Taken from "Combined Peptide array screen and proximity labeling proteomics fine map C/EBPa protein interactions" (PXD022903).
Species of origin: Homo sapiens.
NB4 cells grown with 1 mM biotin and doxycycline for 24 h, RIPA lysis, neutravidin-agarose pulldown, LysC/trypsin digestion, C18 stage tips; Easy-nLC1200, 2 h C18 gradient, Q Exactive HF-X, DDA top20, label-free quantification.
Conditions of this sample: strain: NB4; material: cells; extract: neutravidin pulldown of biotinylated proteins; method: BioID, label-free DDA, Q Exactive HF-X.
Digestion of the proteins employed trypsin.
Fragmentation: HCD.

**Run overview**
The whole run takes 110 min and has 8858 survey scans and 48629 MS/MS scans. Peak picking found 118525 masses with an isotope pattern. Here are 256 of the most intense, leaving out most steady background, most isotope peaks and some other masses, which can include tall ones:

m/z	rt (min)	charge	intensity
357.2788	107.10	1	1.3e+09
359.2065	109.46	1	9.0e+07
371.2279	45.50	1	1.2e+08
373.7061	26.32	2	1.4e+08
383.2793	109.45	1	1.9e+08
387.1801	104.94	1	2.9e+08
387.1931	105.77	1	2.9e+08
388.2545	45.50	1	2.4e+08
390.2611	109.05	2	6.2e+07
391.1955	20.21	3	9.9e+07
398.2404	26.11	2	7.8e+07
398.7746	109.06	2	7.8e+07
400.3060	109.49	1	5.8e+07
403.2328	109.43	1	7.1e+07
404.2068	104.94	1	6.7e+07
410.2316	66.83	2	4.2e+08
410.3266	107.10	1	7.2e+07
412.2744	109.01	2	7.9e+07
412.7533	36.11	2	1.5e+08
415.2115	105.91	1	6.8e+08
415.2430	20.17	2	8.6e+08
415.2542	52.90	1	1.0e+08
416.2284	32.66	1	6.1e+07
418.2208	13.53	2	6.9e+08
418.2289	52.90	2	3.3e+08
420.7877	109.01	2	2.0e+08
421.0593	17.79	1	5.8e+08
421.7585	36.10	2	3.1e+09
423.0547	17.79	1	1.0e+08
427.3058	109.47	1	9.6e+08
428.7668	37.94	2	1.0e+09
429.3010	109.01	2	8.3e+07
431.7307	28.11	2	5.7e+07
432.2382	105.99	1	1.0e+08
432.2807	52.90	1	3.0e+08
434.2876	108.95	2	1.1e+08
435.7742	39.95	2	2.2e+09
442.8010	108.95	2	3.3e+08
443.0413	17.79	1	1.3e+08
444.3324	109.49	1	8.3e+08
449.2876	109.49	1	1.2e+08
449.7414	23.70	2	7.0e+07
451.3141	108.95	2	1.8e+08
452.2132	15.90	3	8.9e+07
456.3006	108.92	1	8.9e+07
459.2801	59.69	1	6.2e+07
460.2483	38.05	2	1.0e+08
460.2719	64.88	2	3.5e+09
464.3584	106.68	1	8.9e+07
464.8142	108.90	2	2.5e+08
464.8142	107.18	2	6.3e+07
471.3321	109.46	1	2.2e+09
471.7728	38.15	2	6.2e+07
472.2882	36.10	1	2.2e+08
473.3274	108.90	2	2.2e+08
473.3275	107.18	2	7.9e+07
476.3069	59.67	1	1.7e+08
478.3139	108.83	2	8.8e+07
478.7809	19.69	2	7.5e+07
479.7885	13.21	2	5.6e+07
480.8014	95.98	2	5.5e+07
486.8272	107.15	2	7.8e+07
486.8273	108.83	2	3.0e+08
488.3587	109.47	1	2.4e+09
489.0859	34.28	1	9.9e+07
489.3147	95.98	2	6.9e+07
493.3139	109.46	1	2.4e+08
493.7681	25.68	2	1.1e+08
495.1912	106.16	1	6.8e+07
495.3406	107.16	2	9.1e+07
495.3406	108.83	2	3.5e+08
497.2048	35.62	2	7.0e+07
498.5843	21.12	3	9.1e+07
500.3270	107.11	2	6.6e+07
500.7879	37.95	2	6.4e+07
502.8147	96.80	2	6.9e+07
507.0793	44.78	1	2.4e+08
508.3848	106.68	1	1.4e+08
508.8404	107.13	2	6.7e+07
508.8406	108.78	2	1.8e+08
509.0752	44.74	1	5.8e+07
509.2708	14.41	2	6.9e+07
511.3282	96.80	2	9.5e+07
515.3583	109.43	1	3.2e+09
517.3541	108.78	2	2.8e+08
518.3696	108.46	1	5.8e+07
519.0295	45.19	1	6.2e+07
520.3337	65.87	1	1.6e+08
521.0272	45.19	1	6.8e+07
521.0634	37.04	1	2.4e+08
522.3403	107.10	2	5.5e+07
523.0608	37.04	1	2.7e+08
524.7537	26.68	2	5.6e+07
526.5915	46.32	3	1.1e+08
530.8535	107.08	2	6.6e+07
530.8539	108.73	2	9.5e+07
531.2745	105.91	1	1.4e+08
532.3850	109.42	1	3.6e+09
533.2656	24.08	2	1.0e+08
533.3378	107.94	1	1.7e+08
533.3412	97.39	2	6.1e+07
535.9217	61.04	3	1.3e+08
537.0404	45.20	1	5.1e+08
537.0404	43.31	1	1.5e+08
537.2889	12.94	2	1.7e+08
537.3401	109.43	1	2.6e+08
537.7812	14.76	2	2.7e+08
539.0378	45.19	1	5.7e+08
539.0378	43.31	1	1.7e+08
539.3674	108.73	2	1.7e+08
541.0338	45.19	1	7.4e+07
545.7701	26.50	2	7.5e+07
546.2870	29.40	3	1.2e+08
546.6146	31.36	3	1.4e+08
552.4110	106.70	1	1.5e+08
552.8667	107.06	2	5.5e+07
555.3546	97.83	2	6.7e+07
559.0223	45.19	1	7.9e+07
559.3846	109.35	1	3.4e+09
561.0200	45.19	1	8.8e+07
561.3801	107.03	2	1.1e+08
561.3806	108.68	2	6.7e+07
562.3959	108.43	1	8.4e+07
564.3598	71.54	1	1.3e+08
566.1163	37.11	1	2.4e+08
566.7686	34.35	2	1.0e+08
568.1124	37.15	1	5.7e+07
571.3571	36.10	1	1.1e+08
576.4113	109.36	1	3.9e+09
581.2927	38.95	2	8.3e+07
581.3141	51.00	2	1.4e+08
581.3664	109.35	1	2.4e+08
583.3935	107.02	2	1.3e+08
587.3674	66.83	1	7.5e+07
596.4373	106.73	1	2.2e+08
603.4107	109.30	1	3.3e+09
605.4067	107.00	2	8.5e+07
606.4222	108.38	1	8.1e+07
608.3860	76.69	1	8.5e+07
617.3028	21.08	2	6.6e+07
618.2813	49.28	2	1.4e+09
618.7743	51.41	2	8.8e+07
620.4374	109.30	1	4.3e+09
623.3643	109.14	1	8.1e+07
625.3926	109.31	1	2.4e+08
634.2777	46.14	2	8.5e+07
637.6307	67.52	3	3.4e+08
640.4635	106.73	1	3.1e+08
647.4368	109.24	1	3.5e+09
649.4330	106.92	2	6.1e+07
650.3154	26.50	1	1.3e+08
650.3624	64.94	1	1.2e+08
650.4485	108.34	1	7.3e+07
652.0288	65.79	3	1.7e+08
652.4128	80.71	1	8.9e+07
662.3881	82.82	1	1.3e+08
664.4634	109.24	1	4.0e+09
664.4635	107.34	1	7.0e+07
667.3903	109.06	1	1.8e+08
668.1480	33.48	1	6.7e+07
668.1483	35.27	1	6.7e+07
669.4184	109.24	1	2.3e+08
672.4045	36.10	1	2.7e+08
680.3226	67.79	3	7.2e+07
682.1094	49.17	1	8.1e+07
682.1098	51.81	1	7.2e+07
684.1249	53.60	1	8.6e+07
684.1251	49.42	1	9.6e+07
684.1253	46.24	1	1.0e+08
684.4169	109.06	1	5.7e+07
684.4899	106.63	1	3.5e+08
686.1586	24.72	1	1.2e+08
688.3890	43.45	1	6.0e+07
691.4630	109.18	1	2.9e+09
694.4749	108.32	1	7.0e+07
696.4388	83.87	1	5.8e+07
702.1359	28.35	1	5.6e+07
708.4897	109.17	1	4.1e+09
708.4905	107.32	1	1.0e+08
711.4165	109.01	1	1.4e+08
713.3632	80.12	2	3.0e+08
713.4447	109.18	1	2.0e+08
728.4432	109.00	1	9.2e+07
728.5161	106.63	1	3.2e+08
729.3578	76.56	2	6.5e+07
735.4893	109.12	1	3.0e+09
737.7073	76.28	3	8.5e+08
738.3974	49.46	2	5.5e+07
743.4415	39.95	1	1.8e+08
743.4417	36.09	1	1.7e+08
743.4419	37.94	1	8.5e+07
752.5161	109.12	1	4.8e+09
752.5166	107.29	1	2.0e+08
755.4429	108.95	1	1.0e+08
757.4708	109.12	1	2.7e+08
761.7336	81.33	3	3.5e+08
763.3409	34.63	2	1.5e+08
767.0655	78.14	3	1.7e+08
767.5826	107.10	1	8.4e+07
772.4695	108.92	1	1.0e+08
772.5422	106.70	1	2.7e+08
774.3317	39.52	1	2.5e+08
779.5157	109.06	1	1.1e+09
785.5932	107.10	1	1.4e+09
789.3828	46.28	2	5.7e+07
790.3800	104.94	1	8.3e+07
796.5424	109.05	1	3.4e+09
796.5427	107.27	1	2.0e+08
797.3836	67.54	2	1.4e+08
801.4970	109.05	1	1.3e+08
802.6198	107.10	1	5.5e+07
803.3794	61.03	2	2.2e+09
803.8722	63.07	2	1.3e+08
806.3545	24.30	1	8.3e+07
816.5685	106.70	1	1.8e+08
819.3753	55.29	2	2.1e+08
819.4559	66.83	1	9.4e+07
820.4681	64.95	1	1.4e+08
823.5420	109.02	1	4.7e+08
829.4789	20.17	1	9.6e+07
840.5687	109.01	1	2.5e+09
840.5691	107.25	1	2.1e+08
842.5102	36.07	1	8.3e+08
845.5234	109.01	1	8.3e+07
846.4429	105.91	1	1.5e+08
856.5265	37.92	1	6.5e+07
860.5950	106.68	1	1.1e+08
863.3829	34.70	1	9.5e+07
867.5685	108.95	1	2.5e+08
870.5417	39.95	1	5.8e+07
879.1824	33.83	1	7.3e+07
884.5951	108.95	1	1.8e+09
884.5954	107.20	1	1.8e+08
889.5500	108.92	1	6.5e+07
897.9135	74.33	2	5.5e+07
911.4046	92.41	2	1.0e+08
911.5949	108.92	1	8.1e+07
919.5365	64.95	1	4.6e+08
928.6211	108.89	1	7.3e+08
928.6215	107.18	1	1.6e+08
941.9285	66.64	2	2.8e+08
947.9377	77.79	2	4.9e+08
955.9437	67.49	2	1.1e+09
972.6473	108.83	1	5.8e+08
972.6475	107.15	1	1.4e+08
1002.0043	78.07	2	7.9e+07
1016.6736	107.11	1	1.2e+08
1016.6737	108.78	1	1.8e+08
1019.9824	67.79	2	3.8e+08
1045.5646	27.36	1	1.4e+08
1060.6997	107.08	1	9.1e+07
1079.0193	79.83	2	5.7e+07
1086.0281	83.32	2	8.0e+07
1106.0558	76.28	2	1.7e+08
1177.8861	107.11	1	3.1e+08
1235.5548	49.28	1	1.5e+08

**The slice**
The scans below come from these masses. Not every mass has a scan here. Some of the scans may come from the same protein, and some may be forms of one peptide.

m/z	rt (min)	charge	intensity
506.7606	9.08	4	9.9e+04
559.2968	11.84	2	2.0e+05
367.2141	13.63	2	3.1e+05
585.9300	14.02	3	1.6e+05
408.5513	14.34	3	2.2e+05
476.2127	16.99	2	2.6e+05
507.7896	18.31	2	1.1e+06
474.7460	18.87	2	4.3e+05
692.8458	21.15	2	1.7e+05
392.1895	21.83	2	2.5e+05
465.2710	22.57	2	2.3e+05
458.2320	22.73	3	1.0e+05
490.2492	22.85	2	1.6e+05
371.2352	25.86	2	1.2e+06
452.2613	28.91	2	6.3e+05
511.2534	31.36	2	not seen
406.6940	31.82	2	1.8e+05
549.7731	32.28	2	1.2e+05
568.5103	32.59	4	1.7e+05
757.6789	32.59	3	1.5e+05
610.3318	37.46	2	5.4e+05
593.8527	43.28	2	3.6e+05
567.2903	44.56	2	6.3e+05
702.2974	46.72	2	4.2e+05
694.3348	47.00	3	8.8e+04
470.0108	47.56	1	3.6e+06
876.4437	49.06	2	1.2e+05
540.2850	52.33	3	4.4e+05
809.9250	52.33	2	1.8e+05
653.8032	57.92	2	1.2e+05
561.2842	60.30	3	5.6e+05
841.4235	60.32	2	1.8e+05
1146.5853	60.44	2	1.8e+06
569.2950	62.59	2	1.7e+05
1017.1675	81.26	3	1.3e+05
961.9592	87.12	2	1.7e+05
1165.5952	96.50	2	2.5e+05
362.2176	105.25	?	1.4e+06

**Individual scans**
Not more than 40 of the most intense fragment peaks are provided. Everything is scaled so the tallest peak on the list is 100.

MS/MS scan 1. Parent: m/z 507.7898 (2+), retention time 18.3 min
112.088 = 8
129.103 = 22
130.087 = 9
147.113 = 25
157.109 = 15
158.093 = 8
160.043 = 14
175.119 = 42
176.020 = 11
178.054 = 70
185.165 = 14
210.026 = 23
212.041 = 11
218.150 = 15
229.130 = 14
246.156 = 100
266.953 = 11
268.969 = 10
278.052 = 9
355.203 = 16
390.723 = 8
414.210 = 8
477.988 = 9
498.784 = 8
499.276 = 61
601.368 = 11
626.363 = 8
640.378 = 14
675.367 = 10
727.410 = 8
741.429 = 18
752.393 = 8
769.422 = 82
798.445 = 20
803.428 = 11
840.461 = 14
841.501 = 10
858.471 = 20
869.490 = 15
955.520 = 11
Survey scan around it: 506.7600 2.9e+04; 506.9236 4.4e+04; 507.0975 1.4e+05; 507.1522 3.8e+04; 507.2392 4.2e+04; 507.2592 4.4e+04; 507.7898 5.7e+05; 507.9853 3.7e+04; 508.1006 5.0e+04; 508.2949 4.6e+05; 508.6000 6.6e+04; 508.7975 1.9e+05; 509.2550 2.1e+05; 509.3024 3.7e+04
Match: RQELLEAR (confident)
From: Serine/threonine-protein kinase tousled-like 1 (TLK1, Q9UKI8) (or a close relative)
Ions assigned:
immonium R-NH3	112.088
y1-H2O	157.109
y1-NH3	158.093
y1	175.119
y2-NH3	229.130
y2	246.156
b3	414.210
prec-H2O++	498.784
prec-NH3++	499.276
y5	601.368
b5	640.378
a6	741.429
b6-NH3	752.393
b6	769.422
b7	840.461
y7	858.471

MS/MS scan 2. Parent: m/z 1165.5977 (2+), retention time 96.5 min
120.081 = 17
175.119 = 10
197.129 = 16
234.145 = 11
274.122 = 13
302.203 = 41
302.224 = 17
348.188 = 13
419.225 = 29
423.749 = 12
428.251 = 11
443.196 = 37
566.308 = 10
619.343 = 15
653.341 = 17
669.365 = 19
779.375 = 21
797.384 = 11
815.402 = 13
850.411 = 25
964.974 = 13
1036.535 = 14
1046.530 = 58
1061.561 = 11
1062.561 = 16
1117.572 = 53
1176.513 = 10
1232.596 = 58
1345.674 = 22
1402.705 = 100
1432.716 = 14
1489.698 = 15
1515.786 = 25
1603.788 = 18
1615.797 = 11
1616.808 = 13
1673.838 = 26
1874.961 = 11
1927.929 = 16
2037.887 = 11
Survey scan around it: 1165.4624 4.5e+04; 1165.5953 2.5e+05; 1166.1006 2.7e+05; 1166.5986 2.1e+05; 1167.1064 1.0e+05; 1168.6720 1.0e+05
Match: STAPVMDLLGLDAPVAC[Carbamidomethyl]SIANSK (confident)
From: Stromal membrane-associated protein 2 (SMAP2, Q8WU79)
Ions assigned:
int PV	197.129
y2	234.145
y3	348.188
y4	419.225
int PVMD	443.196
y6	619.343
int PVMDLL	669.365
y7	779.375
b8-H2O	797.384
b8	815.402
y8	850.411
y10	1046.530
y11	1117.572
y12	1232.596
y13	1345.674
y14	1402.705
y15	1515.786

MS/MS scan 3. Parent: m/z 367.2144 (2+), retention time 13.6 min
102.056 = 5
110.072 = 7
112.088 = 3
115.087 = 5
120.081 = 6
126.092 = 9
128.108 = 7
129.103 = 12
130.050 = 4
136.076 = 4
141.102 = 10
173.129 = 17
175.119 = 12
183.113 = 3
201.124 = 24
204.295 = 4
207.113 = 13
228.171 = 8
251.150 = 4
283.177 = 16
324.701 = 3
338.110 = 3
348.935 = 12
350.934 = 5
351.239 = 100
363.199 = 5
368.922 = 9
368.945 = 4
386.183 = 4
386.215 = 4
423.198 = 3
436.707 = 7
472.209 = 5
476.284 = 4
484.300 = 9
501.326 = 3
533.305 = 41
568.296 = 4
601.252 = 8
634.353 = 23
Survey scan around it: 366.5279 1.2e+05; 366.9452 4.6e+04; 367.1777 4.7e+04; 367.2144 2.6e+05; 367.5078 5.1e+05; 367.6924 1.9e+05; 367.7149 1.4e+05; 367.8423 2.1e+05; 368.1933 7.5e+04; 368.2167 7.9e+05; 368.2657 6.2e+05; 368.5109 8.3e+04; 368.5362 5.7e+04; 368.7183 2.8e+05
Match: VTGLSTR (confident)
From: Zinc fingers and homeoboxes protein 3 (ZHX3, Q9H4I2)
Ions assigned:
immonium R-NH3	112.088
a2	173.129
y1	175.119
b2-H2O	183.113
b2	201.124
y3	363.199
y4	476.284
y5	533.305
y6	634.353

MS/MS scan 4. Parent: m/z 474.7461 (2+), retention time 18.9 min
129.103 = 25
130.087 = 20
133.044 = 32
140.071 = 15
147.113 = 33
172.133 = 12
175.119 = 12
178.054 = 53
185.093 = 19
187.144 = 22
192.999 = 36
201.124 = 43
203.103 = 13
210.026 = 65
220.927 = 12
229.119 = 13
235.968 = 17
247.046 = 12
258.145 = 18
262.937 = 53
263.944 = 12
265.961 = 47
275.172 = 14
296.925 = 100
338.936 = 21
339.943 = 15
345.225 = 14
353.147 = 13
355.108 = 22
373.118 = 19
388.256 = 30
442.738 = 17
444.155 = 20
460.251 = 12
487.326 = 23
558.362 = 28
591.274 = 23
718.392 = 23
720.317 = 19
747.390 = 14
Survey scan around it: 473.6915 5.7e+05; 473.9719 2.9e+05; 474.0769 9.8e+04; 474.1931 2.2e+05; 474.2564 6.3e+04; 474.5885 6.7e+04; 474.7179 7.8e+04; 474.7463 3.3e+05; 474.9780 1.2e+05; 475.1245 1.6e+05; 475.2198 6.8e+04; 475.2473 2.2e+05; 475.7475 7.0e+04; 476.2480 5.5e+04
Match: ETC[Carbamidomethyl]AVLQK (confident)
From: Ligand-dependent nuclear receptor corepressor-like protein (LCORL, Q8N3X6)
Ions assigned:
y1-H2O	129.103
y1-NH3	130.087
immonium C(cam)	133.044
y1	147.113
a2	203.103
y2-NH3	258.145
y2	275.172
b3-H2O	373.118
y3	388.256
b4-H2O	444.155
y4	487.326
y5	558.362
y6	718.392

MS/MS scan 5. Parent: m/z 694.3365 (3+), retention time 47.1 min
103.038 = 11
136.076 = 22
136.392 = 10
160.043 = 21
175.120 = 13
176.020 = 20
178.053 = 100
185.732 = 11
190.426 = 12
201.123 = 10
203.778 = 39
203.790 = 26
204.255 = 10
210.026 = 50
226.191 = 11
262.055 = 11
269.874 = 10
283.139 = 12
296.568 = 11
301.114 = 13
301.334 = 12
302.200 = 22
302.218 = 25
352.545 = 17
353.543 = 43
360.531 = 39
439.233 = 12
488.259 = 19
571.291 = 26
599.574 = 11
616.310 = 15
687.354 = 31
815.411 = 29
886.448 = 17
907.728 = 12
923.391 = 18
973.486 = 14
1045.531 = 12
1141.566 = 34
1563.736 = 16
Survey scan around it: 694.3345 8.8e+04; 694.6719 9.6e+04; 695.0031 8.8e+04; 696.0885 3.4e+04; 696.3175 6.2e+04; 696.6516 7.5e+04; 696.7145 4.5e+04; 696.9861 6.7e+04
Match: ADNPSPNLMPASAQAQNAQR (fairly confident)
From: Mastermind-like protein 1 (MAML1, Q92585)
Ions assigned:
y1	175.120
b3	301.114
y4	488.259
y11++	571.291
y5	616.310
y6	687.354
y7	815.411
y8	886.448
b9-NH3	923.391
y9	973.486
y11	1141.566

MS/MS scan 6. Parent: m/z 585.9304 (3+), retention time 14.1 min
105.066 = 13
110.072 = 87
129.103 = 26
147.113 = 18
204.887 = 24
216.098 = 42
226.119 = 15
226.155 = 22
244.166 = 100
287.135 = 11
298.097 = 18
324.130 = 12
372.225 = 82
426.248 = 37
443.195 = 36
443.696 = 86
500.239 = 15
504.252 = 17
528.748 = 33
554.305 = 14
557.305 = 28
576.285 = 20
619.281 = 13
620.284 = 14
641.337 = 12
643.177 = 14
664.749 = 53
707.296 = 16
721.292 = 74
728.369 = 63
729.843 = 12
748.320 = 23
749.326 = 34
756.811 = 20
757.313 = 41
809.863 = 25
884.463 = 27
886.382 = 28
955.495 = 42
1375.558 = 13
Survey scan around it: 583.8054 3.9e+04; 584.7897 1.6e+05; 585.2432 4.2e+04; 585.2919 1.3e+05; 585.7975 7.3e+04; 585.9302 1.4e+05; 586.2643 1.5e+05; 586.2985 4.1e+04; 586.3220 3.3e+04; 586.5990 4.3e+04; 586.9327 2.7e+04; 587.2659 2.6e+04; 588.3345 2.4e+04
Match: HC[Carbamidomethyl]DDDGRTENGALAPK (fairly confident)
From: Zinc finger protein 24 (ZNF24, P17028)
Ions assigned:
immonium H	110.072
y1-H2O	129.103
y1	147.113
y2-H2O	226.155
y2	244.166
b2	298.097
y11++	557.305
b5	643.177
b12++	664.749
b13++	721.292
y14++	729.843
b14++	756.811
y15++	809.863
Further peaks fit a co-eluting peptide: SQAGVSSGAPPGR/2 at m/z 585.80, with b2 216.098, b3 287.135, y4 426.248, y6 554.305, y7 641.337, y8 728.369, y10 884.463, y11 955.495

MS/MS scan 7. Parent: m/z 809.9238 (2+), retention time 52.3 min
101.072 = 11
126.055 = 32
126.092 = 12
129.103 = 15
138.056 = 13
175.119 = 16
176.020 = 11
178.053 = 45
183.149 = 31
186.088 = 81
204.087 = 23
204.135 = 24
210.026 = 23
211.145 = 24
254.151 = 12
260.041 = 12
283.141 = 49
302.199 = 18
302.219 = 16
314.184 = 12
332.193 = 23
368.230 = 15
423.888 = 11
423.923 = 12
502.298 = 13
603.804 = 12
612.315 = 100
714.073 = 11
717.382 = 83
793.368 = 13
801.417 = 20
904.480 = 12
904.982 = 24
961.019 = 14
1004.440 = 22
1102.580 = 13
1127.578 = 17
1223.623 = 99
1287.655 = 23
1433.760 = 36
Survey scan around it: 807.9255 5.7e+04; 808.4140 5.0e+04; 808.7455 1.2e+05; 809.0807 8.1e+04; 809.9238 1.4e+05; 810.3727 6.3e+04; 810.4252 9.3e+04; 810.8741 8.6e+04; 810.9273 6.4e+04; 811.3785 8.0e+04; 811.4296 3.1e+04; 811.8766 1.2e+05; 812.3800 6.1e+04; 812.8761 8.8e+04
Match: GQPLPDHLQMAVQGK (fairly confident)
From: SWI/SNF-related matrix-associated actin-dependent regulator of chromatin subfamily A member 4 (SMARCA4, P51532)
Ions assigned:
immonium Q	101.072
y1-H2O	129.103
int PL-CO	183.149
b2	186.088
y2	204.135
int PL	211.145
b3	283.141
y3-H2O	314.184
y3	332.193
y5	502.298
y11-NH3++	603.804
y11++	612.315
y13++	717.382
prec-NH3++	801.417
y11	1223.623
b12	1287.655
y13	1433.760

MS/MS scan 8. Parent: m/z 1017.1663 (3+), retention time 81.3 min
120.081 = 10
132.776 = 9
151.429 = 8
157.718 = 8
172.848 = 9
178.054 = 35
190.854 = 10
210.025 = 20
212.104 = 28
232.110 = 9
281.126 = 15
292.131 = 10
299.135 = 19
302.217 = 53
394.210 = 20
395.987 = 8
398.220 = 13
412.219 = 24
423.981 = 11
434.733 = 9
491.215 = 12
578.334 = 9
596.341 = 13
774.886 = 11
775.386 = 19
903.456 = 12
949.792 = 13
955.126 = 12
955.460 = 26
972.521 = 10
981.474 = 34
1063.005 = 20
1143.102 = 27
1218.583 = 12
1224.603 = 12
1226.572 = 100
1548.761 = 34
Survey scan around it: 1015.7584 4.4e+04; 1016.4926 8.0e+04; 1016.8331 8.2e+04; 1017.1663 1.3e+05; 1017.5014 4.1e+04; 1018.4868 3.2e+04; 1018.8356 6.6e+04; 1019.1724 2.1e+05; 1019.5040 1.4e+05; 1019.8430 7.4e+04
Match: ALPNSLPTEYPGC[Carbamidomethyl]VPVC[Carbamidomethyl]EGVSKLEESSK at M+2 (tentative)
From: DNA polymerase eta (POLH, Q9Y253), if the peptide is right
Ions assigned:
int PNS-H2O	281.126
int PNS	299.135
int LPNS	412.219
int PTEY	491.215
b6-H2O	578.334
b6	596.341
y14++	774.886
y14++ iso1	775.386
y26+++	955.126
y26+++ iso1	955.460
y18++	981.474
y19++	1063.005
y22++	1226.572
y14	1548.761

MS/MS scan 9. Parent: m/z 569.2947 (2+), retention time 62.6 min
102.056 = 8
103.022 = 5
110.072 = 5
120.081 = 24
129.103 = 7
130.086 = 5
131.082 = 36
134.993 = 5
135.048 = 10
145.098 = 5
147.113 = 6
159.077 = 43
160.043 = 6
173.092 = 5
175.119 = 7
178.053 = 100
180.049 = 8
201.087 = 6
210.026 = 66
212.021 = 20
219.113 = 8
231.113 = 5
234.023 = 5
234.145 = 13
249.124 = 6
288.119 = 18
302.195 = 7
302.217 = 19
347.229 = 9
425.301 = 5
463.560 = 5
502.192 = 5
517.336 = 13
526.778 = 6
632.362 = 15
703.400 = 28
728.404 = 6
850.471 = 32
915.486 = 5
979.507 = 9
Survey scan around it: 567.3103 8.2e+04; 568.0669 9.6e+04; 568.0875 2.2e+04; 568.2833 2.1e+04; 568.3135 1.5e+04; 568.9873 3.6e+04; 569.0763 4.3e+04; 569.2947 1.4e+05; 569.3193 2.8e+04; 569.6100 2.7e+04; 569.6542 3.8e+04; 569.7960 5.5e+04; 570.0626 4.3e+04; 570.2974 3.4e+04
Match: SAEFADGLLSK (confident)
From: Ligand-dependent nuclear receptor corepressor-like protein (LCORL, Q8N3X6)
Ions assigned:
immonium E	102.056
immonium F	120.081
y1-H2O	129.103
y1-NH3	130.086
a2	131.082
y1	147.113
b2	159.077
int AE-CO	173.092
int AE	201.087
int FA	219.113
y2	234.145
b3	288.119
y3	347.229
y5	517.336
y6	632.362
y7	703.400
y8	850.471
y9	979.507

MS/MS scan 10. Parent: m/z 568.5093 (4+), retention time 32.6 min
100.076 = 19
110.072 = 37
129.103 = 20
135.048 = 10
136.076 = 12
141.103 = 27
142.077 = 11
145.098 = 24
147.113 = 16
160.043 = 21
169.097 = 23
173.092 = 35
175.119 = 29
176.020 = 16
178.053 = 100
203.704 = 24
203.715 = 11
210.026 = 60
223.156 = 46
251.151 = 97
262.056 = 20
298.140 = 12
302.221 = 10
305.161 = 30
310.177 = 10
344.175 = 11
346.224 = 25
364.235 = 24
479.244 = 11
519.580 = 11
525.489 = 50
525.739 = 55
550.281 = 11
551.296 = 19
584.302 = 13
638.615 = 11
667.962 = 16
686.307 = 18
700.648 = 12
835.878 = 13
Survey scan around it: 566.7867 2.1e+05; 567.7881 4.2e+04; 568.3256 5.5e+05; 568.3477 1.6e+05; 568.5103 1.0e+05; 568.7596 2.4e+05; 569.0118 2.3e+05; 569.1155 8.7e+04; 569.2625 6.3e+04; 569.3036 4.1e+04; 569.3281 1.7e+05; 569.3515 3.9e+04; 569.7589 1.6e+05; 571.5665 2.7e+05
Match: ATPAEMDLAHNSQSMHASSASK (fairly confident)
From: DNA polymerase eta (POLH, Q9Y253)
Ions assigned:
immonium H	110.072
y1-H2O	129.103
a2	145.098
y1	147.113
b2	173.092
y7++	344.175
y5	479.244
y20++++	525.489
y20++++ iso1	525.739
y6	550.281
y19+++	667.962
y13++	686.307
y16++	835.878

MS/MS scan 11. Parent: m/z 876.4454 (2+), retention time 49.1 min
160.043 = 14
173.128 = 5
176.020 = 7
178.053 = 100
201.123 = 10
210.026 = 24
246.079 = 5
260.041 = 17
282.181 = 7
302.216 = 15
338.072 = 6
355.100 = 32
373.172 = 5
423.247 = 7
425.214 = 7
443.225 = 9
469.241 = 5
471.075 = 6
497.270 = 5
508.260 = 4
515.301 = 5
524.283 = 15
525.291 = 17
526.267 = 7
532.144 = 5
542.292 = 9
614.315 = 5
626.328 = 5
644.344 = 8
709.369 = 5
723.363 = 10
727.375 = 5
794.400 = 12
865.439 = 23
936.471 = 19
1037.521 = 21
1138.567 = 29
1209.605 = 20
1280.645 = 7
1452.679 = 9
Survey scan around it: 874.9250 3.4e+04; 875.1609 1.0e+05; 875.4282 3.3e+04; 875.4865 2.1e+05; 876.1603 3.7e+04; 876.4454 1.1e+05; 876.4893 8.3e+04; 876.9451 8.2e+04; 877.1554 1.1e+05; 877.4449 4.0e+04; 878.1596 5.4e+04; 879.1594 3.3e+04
Match: VTVGDAATTAAASSSSVTR (confident)
From: Zinc finger and BTB domain-containing protein 21 (ZBTB21, Q9ULJ3)
Ions assigned:
a2	173.128
b2	201.123
b3-H2O	282.181
int TVGD	373.172
b7	614.315
y7	723.363
y8	794.400
y9	865.439
y10	936.471
y11	1037.521
y12	1138.567
y13	1209.605
y14	1280.645
y16	1452.679

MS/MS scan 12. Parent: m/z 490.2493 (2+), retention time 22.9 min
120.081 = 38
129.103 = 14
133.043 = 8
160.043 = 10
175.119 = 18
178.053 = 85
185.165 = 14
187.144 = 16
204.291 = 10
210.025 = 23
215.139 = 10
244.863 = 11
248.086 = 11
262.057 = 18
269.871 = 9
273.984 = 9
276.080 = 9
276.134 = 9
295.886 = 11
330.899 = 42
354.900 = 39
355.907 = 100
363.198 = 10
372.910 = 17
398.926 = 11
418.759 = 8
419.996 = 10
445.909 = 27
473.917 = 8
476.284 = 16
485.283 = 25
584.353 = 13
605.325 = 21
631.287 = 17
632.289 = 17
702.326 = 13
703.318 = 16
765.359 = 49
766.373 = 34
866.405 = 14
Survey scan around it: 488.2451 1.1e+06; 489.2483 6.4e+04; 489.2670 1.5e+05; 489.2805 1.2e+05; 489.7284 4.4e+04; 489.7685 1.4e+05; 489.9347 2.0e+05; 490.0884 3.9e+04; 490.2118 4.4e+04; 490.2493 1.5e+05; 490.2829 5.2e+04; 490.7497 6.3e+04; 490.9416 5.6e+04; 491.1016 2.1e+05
Match: LTC[Carbamidomethyl]EISTR (confident)
From: Protein FAM118B (FAM118B, Q9BPY3)
Ions assigned:
immonium C(cam)	133.043
y1	175.119
a2	187.144
b2	215.139
y3	363.198
y4	476.284
y5	605.325
y6	765.359
y7	866.405

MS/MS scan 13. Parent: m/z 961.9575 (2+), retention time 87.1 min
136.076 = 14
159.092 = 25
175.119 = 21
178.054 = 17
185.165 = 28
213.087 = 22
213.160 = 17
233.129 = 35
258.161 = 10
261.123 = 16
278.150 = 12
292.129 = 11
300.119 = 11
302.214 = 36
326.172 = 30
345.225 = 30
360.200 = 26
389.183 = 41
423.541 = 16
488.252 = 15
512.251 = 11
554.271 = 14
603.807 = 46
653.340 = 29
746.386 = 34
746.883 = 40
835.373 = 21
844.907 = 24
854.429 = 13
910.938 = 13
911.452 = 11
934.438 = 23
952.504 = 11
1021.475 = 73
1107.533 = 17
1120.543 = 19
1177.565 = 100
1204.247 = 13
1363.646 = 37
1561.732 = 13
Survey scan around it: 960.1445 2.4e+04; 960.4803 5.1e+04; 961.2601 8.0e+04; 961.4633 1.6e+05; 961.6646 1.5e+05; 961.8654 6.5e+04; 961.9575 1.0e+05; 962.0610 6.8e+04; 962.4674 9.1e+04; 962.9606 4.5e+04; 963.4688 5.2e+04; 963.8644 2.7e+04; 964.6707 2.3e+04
Match: FSPDLWGVSVC[Carbamidomethyl]TVDGQR (confident)
From: Glutaminase kidney isoform, mitochondrial (GLS, O94925)
Ions assigned:
immonium W	159.092
y1	175.119
int SPD	300.119
int PDL	326.172
y3	360.200
int PDLW	512.251
y7	835.373
y15++	844.907
y8	934.438
y9	1021.475
y10	1120.543
y11	1177.565
y12	1363.646

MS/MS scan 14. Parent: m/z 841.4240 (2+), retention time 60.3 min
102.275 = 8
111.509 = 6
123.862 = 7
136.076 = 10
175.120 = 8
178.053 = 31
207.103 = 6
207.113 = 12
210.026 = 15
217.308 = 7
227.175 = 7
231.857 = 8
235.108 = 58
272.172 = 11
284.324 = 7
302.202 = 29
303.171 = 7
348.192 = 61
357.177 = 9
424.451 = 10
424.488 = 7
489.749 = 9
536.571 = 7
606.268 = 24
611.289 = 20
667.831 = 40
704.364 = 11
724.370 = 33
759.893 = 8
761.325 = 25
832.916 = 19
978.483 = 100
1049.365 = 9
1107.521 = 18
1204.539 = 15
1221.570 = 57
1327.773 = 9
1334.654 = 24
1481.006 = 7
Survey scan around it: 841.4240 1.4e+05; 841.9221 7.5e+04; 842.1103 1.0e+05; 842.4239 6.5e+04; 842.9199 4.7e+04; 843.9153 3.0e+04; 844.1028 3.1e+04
Match: YAILNEPFKGEMNR (confident)
From: Chromodomain-helicase-DNA-binding protein 4 (CHD4, Q14839)
Ions assigned:
immonium Y	136.076
y1	175.120
a2	207.113
int IL	227.175
b2	235.108
b3	348.192
int LNE	357.177
y8++	489.749
y5	606.268
y10++	611.289
y11++	667.831
b6	704.364
y12++	724.370
y13++	759.893
prec-NH3++	832.916
y8	978.483
y9	1107.521
y10-NH3	1204.539
y10	1221.570
y11	1334.654

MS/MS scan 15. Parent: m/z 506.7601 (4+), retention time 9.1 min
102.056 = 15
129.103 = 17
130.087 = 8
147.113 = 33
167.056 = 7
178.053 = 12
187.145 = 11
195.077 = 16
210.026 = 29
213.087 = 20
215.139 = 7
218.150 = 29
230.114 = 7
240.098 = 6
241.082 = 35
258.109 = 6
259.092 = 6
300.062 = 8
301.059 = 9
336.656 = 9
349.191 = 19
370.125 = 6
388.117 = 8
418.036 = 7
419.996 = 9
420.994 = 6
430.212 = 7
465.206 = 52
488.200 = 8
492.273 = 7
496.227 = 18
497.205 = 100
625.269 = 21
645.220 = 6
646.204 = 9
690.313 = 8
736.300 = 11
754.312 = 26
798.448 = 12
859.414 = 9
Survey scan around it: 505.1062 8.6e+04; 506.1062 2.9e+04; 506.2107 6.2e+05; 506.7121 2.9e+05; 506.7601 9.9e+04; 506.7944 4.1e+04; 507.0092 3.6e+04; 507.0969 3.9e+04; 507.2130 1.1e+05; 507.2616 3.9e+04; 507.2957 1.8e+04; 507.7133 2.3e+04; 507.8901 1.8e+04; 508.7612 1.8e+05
Match: RKPPTANNSQAPSTNSEPK (tentative)
From: Serine/threonine-protein kinase tousled-like 1 (TLK1, Q9UKI8), if the peptide is right
Ions assigned:
immonium E	102.056
y1-H2O	129.103
y1-NH3	130.087
y1	147.113
y8++	430.212
y8	859.414
Further peaks fit a co-eluting peptide: QEEEM[Oxidation]MAK/2 at m/z 506.21, with y2 218.150, b2 258.109, y3 349.191, y4 496.227, y5 625.269, y6 754.312

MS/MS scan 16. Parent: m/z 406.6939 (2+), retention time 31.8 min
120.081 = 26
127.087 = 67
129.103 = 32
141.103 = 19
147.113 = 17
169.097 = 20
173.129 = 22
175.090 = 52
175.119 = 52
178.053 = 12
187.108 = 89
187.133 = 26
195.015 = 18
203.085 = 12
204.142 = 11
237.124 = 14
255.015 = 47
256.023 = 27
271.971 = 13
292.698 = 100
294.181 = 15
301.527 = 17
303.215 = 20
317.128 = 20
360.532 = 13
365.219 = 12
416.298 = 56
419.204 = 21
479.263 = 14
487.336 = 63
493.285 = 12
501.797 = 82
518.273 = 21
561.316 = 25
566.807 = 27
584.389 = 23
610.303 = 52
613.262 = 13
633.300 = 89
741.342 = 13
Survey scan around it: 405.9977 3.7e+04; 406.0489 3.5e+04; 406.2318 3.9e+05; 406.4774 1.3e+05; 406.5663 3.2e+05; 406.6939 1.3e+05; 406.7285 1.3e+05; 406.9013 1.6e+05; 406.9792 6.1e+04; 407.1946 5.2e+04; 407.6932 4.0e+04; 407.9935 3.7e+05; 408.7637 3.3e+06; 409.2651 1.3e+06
Match: AMMNAFK (confident)
From: Transcription initiation factor IIB (GTF2B, Q00403)
Ions assigned:
immonium F	120.081
y1-H2O	129.103
y1	147.113
a2	175.090
b2	203.085
y2	294.181
y3	365.219
y4	479.263
y5	610.303
y6	741.342

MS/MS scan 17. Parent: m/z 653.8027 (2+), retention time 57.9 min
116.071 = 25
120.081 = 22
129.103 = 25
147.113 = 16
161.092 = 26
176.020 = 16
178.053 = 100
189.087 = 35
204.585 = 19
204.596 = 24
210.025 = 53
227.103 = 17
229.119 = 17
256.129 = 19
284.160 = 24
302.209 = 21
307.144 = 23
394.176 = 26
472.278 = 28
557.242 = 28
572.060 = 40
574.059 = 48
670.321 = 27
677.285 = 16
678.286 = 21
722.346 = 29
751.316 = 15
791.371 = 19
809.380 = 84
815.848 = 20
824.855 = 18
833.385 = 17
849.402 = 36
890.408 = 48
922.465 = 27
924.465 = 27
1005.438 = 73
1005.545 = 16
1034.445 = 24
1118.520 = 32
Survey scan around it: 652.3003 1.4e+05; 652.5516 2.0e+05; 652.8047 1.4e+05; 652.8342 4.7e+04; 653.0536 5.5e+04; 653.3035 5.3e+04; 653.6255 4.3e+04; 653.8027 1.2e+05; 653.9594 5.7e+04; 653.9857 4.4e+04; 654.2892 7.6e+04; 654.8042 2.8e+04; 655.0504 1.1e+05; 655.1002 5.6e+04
Match: STLDGYLYSC[Carbamidomethyl]K (confident)
From: Zinc fingers and homeoboxes protein 3 (ZHX3, Q9H4I2)
Ions assigned:
y1-H2O	129.103
y1	147.113
a2	161.092
b2	189.087
b3-H2O	284.160
y2	307.144
y3	394.176
y4	557.242
y5	670.321
y6	833.385
y7	890.408
y8	1005.438
y9	1118.520

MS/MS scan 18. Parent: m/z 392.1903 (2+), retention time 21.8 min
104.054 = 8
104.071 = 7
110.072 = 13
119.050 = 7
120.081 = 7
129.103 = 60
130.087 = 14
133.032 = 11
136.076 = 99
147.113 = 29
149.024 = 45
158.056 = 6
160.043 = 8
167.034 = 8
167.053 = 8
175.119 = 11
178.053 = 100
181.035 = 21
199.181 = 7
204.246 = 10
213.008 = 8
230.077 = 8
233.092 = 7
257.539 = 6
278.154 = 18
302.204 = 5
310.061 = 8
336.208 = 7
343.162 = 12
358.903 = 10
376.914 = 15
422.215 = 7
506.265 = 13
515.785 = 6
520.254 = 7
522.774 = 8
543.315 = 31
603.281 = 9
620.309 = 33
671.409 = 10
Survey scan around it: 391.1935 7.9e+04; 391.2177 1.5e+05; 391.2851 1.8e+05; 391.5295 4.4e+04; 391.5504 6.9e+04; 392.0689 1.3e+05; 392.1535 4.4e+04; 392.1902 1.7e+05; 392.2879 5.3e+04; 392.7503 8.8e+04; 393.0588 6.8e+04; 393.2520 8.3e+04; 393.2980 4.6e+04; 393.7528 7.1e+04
Match: no reliable match

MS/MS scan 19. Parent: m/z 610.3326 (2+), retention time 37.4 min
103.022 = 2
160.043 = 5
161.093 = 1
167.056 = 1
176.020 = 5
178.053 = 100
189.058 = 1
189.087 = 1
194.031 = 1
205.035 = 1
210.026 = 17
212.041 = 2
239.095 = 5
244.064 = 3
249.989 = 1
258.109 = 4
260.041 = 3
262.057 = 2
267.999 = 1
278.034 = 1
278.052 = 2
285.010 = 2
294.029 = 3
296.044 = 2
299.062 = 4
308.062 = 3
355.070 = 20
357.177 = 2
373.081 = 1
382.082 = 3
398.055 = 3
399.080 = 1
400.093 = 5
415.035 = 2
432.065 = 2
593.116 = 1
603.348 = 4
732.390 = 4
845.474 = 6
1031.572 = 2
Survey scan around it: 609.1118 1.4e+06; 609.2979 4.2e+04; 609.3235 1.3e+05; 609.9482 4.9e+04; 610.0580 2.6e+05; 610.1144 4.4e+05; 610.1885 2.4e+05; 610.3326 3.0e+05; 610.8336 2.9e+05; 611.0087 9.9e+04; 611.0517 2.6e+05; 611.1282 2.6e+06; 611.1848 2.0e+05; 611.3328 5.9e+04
Match: TSSVLEGSALQK (fairly confident)
From: Ligand-dependent nuclear receptor corepressor-like protein (LCORL, Q8N3X6)
Ions assigned:
a2	161.093
b2	189.087
b3-H2O	258.109
b4-H2O	357.177
y6	603.348
y7	732.390
y8	845.474
y10	1031.572

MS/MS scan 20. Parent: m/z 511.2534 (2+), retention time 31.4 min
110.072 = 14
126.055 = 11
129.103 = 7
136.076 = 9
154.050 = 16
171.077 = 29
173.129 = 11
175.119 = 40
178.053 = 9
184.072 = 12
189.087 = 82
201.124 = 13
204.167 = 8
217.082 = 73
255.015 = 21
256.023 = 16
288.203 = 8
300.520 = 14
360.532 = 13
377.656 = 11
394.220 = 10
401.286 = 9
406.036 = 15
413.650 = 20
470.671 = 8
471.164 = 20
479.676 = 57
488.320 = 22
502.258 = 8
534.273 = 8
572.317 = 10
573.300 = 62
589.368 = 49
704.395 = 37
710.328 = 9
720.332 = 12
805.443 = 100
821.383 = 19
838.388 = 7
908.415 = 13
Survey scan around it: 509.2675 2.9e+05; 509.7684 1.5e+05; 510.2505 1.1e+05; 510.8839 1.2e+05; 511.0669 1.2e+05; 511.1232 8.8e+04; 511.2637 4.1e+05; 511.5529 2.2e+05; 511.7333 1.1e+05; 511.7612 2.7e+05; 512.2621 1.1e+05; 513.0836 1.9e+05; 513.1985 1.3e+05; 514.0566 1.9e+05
Match: LSTGEMEVR (fairly confident)
From: Zinc fingers and homeoboxes protein 3 (ZHX3, Q9H4I2)
Ions assigned:
a2	173.129
y1	175.119
b2	201.124
y4	534.273
y6	720.332
y7	821.383
y8	908.415

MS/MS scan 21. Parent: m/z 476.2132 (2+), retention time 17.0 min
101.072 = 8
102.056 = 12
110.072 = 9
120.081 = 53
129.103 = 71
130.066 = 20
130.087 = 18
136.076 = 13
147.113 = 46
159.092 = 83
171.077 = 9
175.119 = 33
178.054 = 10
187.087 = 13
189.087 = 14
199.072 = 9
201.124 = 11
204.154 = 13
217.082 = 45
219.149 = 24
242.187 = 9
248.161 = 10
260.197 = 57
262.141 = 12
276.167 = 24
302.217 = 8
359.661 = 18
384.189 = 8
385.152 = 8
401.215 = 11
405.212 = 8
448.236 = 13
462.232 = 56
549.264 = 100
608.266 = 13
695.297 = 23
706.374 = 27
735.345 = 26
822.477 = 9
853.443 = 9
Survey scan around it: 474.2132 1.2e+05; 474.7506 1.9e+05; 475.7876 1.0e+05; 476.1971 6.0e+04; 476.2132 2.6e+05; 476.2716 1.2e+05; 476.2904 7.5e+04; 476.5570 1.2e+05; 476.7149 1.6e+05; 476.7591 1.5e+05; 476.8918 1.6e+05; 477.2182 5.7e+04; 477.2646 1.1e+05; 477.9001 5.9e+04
Match: ESWSGETR (confident)
From: RNA-binding protein 6 (RBM6, P78332)
Ions assigned:
a1	102.056
immonium W	159.092
y1	175.119
a2	189.087
b2-H2O	199.072
b2	217.082
y2	276.167
y6-NH3++	359.661
b3-H2O	385.152
y3	405.212
y4	462.232
y5	549.264
y6	735.345

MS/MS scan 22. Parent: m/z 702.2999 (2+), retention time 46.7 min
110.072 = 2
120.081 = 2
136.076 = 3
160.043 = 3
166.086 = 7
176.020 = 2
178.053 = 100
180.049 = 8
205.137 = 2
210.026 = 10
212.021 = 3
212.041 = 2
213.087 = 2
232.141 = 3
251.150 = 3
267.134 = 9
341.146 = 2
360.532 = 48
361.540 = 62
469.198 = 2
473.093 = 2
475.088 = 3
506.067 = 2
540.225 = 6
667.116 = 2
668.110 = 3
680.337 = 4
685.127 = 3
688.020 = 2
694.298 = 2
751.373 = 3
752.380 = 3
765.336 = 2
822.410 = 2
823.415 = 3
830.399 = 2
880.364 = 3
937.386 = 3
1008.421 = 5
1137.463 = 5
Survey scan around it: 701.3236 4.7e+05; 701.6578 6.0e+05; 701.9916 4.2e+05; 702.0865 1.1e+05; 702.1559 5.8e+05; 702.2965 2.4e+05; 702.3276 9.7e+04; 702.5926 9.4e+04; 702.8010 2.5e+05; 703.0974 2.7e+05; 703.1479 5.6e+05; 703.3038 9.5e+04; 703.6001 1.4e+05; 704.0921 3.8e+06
Match: HLC[Carbamidomethyl]EPGADGAETF (confident)
From: Chromodomain-helicase-DNA-binding protein 4 (CHD4, Q14839) (or a close relative)
Ions assigned:
immonium H	110.072
immonium F	120.081
y1	166.086
b2	251.150
y2	267.134
b9++	469.198
b4	540.225
b6	694.298
b7	765.336
b8	880.364
b9	937.386
b10	1008.421
b11	1137.463

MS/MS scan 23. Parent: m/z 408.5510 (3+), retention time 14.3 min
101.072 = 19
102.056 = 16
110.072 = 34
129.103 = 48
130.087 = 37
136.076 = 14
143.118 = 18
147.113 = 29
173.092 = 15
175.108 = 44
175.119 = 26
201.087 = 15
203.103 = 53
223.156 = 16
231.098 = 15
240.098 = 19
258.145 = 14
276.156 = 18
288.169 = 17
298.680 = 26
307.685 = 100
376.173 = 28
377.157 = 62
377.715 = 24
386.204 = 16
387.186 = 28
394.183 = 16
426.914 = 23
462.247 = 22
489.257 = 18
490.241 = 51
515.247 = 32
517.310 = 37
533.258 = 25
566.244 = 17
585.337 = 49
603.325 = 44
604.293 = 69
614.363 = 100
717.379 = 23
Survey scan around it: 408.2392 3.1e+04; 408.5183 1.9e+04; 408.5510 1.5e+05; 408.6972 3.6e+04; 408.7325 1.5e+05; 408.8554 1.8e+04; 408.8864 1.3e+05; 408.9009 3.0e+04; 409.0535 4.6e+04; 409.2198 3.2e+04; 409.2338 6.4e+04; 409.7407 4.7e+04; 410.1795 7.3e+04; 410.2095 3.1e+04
Match: QQHLLAEQEK (confident)
From: Mastermind-like protein 1 (MAML1, Q92585)
Ions assigned:
a1	101.072
immonium E	102.056
immonium H	110.072
y1-H2O	129.103
y1-NH3	130.087
y1	147.113
int AE-CO	173.092
int AE	201.087
b2-NH3	240.098
y2-H2O	258.145
y2	276.156
b3-H2O	376.173
b3-NH3	377.157
y3-H2O	386.204
y3-NH3	387.186
b3	394.183
b4-H2O	489.257
b4-NH3	490.241
y4-H2O	515.247
y4	533.258
b5-NH3	603.325
y5	604.293
y6	717.379

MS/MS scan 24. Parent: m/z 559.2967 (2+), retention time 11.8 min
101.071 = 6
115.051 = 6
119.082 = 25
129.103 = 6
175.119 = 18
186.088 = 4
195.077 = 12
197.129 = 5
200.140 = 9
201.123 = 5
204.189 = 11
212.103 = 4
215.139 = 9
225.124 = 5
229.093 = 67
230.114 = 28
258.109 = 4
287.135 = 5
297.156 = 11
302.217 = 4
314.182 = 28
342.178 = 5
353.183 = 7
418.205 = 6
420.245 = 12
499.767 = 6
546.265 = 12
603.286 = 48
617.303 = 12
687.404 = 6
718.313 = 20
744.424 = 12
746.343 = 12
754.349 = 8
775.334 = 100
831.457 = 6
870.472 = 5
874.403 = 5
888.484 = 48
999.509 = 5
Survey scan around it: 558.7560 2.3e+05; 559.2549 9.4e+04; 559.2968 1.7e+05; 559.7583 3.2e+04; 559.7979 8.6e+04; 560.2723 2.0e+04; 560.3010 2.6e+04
Match: TQGSGPAVTATK (fairly confident)
From: DNA polymerase eta (POLH, Q9Y253)
Ions assigned:
immonium Q	101.071
y1-H2O	129.103
b2-H2O	212.103
b2	230.114
b3	287.135
y4	420.245
y11-H2O++	499.767
y7	687.404
y8	744.424
y9	831.457
y10-H2O	870.472
y10	888.484
y11-NH3	999.509
Further peaks fit a co-eluting peptide: GGNIGDGGGAADR/2 at m/z 558.76, with b2 115.051, y1 175.119, b3 229.093, b4 342.178, y6 546.265, y7 603.286, y8 718.313, y9 775.334

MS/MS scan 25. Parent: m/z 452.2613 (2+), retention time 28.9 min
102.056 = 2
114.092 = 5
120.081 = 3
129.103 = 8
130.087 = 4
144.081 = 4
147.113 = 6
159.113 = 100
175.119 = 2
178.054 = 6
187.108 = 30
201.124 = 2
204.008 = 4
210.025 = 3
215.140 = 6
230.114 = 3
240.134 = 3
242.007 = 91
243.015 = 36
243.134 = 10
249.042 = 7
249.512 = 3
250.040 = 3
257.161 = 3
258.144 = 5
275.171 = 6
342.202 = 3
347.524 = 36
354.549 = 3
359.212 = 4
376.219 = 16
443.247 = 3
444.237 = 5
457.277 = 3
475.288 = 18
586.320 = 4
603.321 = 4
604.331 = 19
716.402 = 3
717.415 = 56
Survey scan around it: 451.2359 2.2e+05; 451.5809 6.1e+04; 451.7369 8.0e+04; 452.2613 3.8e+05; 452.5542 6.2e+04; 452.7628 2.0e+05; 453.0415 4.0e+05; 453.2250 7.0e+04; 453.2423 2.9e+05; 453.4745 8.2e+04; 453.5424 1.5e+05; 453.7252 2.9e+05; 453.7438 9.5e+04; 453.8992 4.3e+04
Match: SVLEVTQK (confident)
From: DNA polymerase eta (POLH, Q9Y253)
Ions assigned:
immonium E	102.056
y1-H2O	129.103
y1-NH3	130.087
y1	147.113
a2	159.113
b2	187.108
int VT	201.124
int LE-CO	215.140
int TQ	230.114
int LE	243.134
y2-H2O	257.161
y2-NH3	258.144
y2	275.171
int VLE	342.202
y6++	359.212
y3	376.219
int LEVT	443.247
y4-H2O	457.277
y4	475.288
y5-H2O	586.320
y5	604.331
y6	717.415

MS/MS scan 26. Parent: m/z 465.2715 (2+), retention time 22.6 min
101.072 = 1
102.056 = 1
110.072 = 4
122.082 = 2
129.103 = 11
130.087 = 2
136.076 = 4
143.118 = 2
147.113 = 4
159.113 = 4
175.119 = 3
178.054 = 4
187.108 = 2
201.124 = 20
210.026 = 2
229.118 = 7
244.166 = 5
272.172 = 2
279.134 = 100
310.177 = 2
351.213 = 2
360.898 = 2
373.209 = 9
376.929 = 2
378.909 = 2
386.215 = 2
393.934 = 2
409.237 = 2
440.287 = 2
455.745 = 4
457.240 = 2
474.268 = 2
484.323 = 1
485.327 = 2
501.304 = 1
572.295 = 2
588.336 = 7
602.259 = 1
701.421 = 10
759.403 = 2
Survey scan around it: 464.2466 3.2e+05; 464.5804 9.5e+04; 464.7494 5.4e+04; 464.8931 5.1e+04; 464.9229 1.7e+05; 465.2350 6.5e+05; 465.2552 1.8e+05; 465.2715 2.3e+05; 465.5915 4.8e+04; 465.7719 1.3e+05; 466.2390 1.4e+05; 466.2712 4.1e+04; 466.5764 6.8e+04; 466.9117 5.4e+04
Match: DLLSKPEK (confident)
From: RecQ-like DNA helicase BLM (BLM, P54132)
Ions assigned:
immonium E	102.056
y1-H2O	129.103
y1-NH3	130.087
y1	147.113
a2	201.124
b2	229.118
y6++	351.213
y3	373.209
y4	501.304
y5	588.336
y6	701.421

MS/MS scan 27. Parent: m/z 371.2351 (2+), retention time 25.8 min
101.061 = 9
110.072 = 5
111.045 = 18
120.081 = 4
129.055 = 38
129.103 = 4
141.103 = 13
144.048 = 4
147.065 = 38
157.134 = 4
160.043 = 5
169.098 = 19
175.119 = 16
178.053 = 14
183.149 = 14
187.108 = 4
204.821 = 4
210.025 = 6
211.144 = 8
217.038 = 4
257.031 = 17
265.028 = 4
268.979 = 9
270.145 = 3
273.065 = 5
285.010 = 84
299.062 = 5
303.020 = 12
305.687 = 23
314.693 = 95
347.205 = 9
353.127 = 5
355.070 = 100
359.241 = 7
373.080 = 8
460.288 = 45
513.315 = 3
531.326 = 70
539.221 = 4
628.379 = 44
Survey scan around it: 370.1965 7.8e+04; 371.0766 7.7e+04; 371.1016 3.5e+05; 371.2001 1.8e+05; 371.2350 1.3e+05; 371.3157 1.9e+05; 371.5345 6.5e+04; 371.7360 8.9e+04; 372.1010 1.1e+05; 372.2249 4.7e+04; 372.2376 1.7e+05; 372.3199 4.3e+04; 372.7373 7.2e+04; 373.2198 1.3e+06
Match: LPATIAR (confident)
From: Chromodomain-helicase-DNA-binding protein 4 (CHD4, Q14839)
Ions assigned:
int PA-CO	141.103
int PA	169.098
y1	175.119
a2	183.149
b2	211.144
int PAT	270.145
y6-H2O++	305.687
y6++	314.693
y3	359.241
y4	460.288
y5-H2O	513.315
y5	531.326
y6	628.379

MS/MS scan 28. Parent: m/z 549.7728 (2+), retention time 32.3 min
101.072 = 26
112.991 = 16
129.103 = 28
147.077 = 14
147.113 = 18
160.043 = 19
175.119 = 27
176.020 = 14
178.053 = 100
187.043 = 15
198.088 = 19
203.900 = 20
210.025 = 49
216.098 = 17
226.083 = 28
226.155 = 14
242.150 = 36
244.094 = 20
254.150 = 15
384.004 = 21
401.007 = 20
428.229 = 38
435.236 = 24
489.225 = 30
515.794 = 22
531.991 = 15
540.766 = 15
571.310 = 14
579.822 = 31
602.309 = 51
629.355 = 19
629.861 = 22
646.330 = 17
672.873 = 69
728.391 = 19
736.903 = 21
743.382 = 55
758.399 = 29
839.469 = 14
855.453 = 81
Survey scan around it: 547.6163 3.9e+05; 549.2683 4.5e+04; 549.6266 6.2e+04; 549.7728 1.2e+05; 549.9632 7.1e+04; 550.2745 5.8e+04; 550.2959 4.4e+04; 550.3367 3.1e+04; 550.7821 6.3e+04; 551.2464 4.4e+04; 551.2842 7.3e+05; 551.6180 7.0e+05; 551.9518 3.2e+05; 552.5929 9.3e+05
Match: QDPGVLGC[Carbamidomethyl]PR (confident)
From: Nuclear pore complex protein Nup205 (NUP205, Q92621)
Ions assigned:
a1	101.072
y1	175.119
a2	216.098
b2-H2O	226.083
b2	244.094
int PGV	254.150
y8++	428.229
y4	489.225
prec-H2O++	540.766
y5	602.309
y7	758.399
y8	855.453

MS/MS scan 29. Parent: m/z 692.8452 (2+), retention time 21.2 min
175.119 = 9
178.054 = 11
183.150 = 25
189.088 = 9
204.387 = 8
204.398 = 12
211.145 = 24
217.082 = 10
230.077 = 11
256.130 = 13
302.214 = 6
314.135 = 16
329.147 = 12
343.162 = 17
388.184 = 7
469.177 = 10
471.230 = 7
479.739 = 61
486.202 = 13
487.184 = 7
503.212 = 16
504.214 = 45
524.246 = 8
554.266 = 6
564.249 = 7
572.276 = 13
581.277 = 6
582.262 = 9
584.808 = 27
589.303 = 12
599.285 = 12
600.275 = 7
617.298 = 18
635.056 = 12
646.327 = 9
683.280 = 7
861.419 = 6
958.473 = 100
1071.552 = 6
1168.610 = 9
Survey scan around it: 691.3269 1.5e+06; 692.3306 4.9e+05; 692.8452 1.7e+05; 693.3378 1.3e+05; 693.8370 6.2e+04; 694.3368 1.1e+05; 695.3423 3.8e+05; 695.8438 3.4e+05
Match: SEPLPNTTNQQR (confident)
From: RecQ-like DNA helicase BLM (BLM, P54132)
Ions assigned:
y1	175.119
int PL-CO	183.150
a2	189.088
int PL	211.145
b2	217.082
b3	314.135
y8-NH3++	471.230
y8++	479.739
y10++	584.808
y5	646.327
y7	861.419
y8	958.473
y9	1071.552
y10	1168.610

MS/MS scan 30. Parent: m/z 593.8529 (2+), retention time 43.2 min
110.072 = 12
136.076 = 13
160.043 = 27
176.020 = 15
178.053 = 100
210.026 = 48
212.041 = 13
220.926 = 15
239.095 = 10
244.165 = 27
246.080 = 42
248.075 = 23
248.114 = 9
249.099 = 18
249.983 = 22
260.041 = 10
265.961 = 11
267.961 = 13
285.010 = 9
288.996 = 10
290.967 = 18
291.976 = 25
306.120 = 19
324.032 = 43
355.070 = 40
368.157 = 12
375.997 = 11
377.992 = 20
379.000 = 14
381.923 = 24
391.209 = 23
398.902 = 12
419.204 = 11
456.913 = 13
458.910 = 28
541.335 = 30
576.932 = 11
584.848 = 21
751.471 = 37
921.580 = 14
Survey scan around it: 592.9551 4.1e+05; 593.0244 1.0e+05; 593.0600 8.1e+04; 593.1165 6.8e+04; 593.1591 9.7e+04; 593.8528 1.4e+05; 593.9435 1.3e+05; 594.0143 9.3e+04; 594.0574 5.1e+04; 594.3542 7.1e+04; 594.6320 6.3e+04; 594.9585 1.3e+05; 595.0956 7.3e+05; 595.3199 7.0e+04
Match: QHGIPIPVTPK (fairly confident)
From: Argininosuccinate synthase (ASS1, P00966)
Ions assigned:
immonium H	110.072
y2	244.165
b2-H2O	248.114
b2-NH3	249.099
b3-NH3	306.120
b4-NH3	419.204
y5	541.335
prec-H2O++	584.848
y7	751.471
y9	921.580

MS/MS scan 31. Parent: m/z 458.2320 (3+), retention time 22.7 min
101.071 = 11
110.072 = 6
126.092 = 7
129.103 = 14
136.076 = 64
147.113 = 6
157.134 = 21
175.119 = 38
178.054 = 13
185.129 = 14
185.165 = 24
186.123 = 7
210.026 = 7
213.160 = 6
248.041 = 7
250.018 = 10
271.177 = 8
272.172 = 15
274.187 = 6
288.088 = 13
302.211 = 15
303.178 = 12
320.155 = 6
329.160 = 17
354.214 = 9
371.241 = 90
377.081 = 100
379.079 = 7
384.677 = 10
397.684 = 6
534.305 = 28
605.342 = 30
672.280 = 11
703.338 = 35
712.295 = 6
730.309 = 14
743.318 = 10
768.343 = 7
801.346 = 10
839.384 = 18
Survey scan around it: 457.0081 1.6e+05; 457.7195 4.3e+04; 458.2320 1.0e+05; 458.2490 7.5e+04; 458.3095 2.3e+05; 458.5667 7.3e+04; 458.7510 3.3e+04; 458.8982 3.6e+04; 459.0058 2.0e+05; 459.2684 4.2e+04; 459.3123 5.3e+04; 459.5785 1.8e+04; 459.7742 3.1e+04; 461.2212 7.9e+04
Match: AGLHC[Carbamidomethyl]TQAYPVR (fairly confident)
From: Mastermind-like protein 1 (MAML1, Q92585)
Ions assigned:
a2	101.071
immonium H	110.072
immonium Y	136.076
y1	175.119
y3++	186.123
y2	274.187
y5++	303.178
y3-NH3	354.214
y3	371.241
b7++	384.677
y4	534.305
y5	605.342
b7	768.343
b8	839.384

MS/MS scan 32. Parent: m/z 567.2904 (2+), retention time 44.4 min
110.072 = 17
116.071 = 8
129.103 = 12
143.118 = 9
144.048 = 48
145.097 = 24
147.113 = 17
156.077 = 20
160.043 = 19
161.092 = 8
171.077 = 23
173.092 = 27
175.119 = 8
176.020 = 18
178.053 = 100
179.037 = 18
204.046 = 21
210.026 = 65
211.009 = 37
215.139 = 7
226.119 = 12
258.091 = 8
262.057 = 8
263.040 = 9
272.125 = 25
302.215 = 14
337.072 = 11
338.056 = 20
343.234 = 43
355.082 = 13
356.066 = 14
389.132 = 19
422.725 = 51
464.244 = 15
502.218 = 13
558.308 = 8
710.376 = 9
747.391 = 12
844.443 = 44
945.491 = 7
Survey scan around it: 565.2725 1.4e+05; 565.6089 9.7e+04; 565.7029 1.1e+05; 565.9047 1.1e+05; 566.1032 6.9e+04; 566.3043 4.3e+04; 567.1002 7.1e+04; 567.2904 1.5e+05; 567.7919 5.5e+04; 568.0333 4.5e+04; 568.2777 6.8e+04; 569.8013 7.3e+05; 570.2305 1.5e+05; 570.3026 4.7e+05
Match: STTPC[Carbamidomethyl]MIPVK (confident)
From: Zinc fingers and homeoboxes protein 3 (ZHX3, Q9H4I2)
Ions assigned:
y1-H2O	129.103
y1	147.113
a2	161.092
b2-H2O	171.077
b3-H2O	272.125
y3	343.234
int PC[Carbamidomethyl]M	389.132
y7++	422.725
y8-H2O++	464.244
int PC[Carbamidomethyl]MI	502.218
y6	747.391
y7	844.443
y8	945.491

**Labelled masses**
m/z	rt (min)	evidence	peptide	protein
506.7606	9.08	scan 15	RKPPTANNSQAPSTNSEPK (uncertain)	TLK1, if the peptide is right
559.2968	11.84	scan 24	TQGSGPAVTATK	POLH
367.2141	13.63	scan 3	VTGLSTR	ZHX3
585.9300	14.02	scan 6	HC[Carbamidomethyl]DDDGRTENGALAPK	ZNF24
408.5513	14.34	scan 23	QQHLLAEQEK	MAML1
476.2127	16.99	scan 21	ESWSGETR	RBM6
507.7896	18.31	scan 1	RQELLEAR	TLK1 (or a close relative)
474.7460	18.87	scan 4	ETC[Carbamidomethyl]AVLQK	LCORL
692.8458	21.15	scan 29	SEPLPNTTNQQR	BLM
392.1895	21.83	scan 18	unknown	-
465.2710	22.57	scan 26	DLLSKPEK	BLM
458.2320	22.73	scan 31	AGLHC[Carbamidomethyl]TQAYPVR	MAML1
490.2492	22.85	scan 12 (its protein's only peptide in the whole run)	LTC[Carbamidomethyl]EISTR	FAM118B (rests on one peptide)
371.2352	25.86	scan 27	LPATIAR	CHD4
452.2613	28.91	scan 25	SVLEVTQK	POLH
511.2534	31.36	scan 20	LSTGEMEVR	ZHX3
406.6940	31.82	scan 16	AMMNAFK	GTF2B
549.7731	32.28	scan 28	QDPGVLGC[Carbamidomethyl]PR	NUP205
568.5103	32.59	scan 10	ATPAEMDLAHNSQSMHASSASK	POLH
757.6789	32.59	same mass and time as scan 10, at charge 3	ATPAEMDLAHNSQSMHASSASK	POLH
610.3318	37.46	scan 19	TSSVLEGSALQK	LCORL
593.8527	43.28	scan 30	QHGIPIPVTPK	ASS1
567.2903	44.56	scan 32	STTPC[Carbamidomethyl]MIPVK	ZHX3
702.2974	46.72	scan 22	HLC[Carbamidomethyl]EPGADGAETF	CHD4 (or a close relative)
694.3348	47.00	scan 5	ADNPSPNLMPASAQAQNAQR	MAML1
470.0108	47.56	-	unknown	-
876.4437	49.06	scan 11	VTVGDAATTAAASSSSVTR	ZBTB21
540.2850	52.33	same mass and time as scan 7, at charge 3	GQPLPDHLQMAVQGK	SMARCA4
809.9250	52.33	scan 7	GQPLPDHLQMAVQGK	SMARCA4
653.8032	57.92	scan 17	STLDGYLYSC[Carbamidomethyl]K	ZHX3
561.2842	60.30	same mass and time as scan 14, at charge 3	YAILNEPFKGEMNR	CHD4
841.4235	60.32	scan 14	YAILNEPFKGEMNR	CHD4
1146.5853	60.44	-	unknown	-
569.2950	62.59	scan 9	SAEFADGLLSK	LCORL
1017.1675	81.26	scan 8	ALPNSLPTEYPGC[Carbamidomethyl]VPVC[Carbamidomethyl]EGVSKLEESSK at M+2 (uncertain)	POLH, if the peptide is right
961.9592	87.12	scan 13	FSPDLWGVSVC[Carbamidomethyl]TVDGQR	GLS
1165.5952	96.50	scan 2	STAPVMDLLGLDAPVAC[Carbamidomethyl]SIANSK	SMAP2
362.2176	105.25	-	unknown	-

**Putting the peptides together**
- Scans 3, 17, 20 and 32: 4 peptides of Zinc fingers and homeoboxes protein 3 (ZHX3, Q9H4I2). These scans cover residues 7-16, 70-80, 218-226 and 530-536 of its 956 residues.
- Scans 4, 9 and 19: 3 peptides of Ligand-dependent nuclear receptor corepressor-like protein (LCORL, Q8N3X6). These scans cover residues 272-282, 341-348 and 442-453 of its 602 residues.
- Scans 5, 23 and 31: 3 peptides of Mastermind-like protein 1 (MAML1, Q92585). These scans cover residues 356-375, 650-659 and 953-964 of its 1016 residues.
- Scans 10, 24 and 25: 3 peptides of DNA polymerase eta (POLH, Q9Y253). These scans cover residues 463-474 and 590-619 of its 713 residues. Scan 8 may belong here too.
- Scans 14, 22 and 27: 3 peptides of Chromodomain-helicase-DNA-binding protein 4 (CHD4, Q14839). These scans cover residues 1466-1478, 1758-1771 and 1871-1877 of its 1912 residues. 1 of the peptides could also come from a close relative.
- Scans 26 and 29: 2 peptides of RecQ-like DNA helicase BLM (BLM, P54132). These scans cover residues 74-85 and 340-347 of its 1417 residues.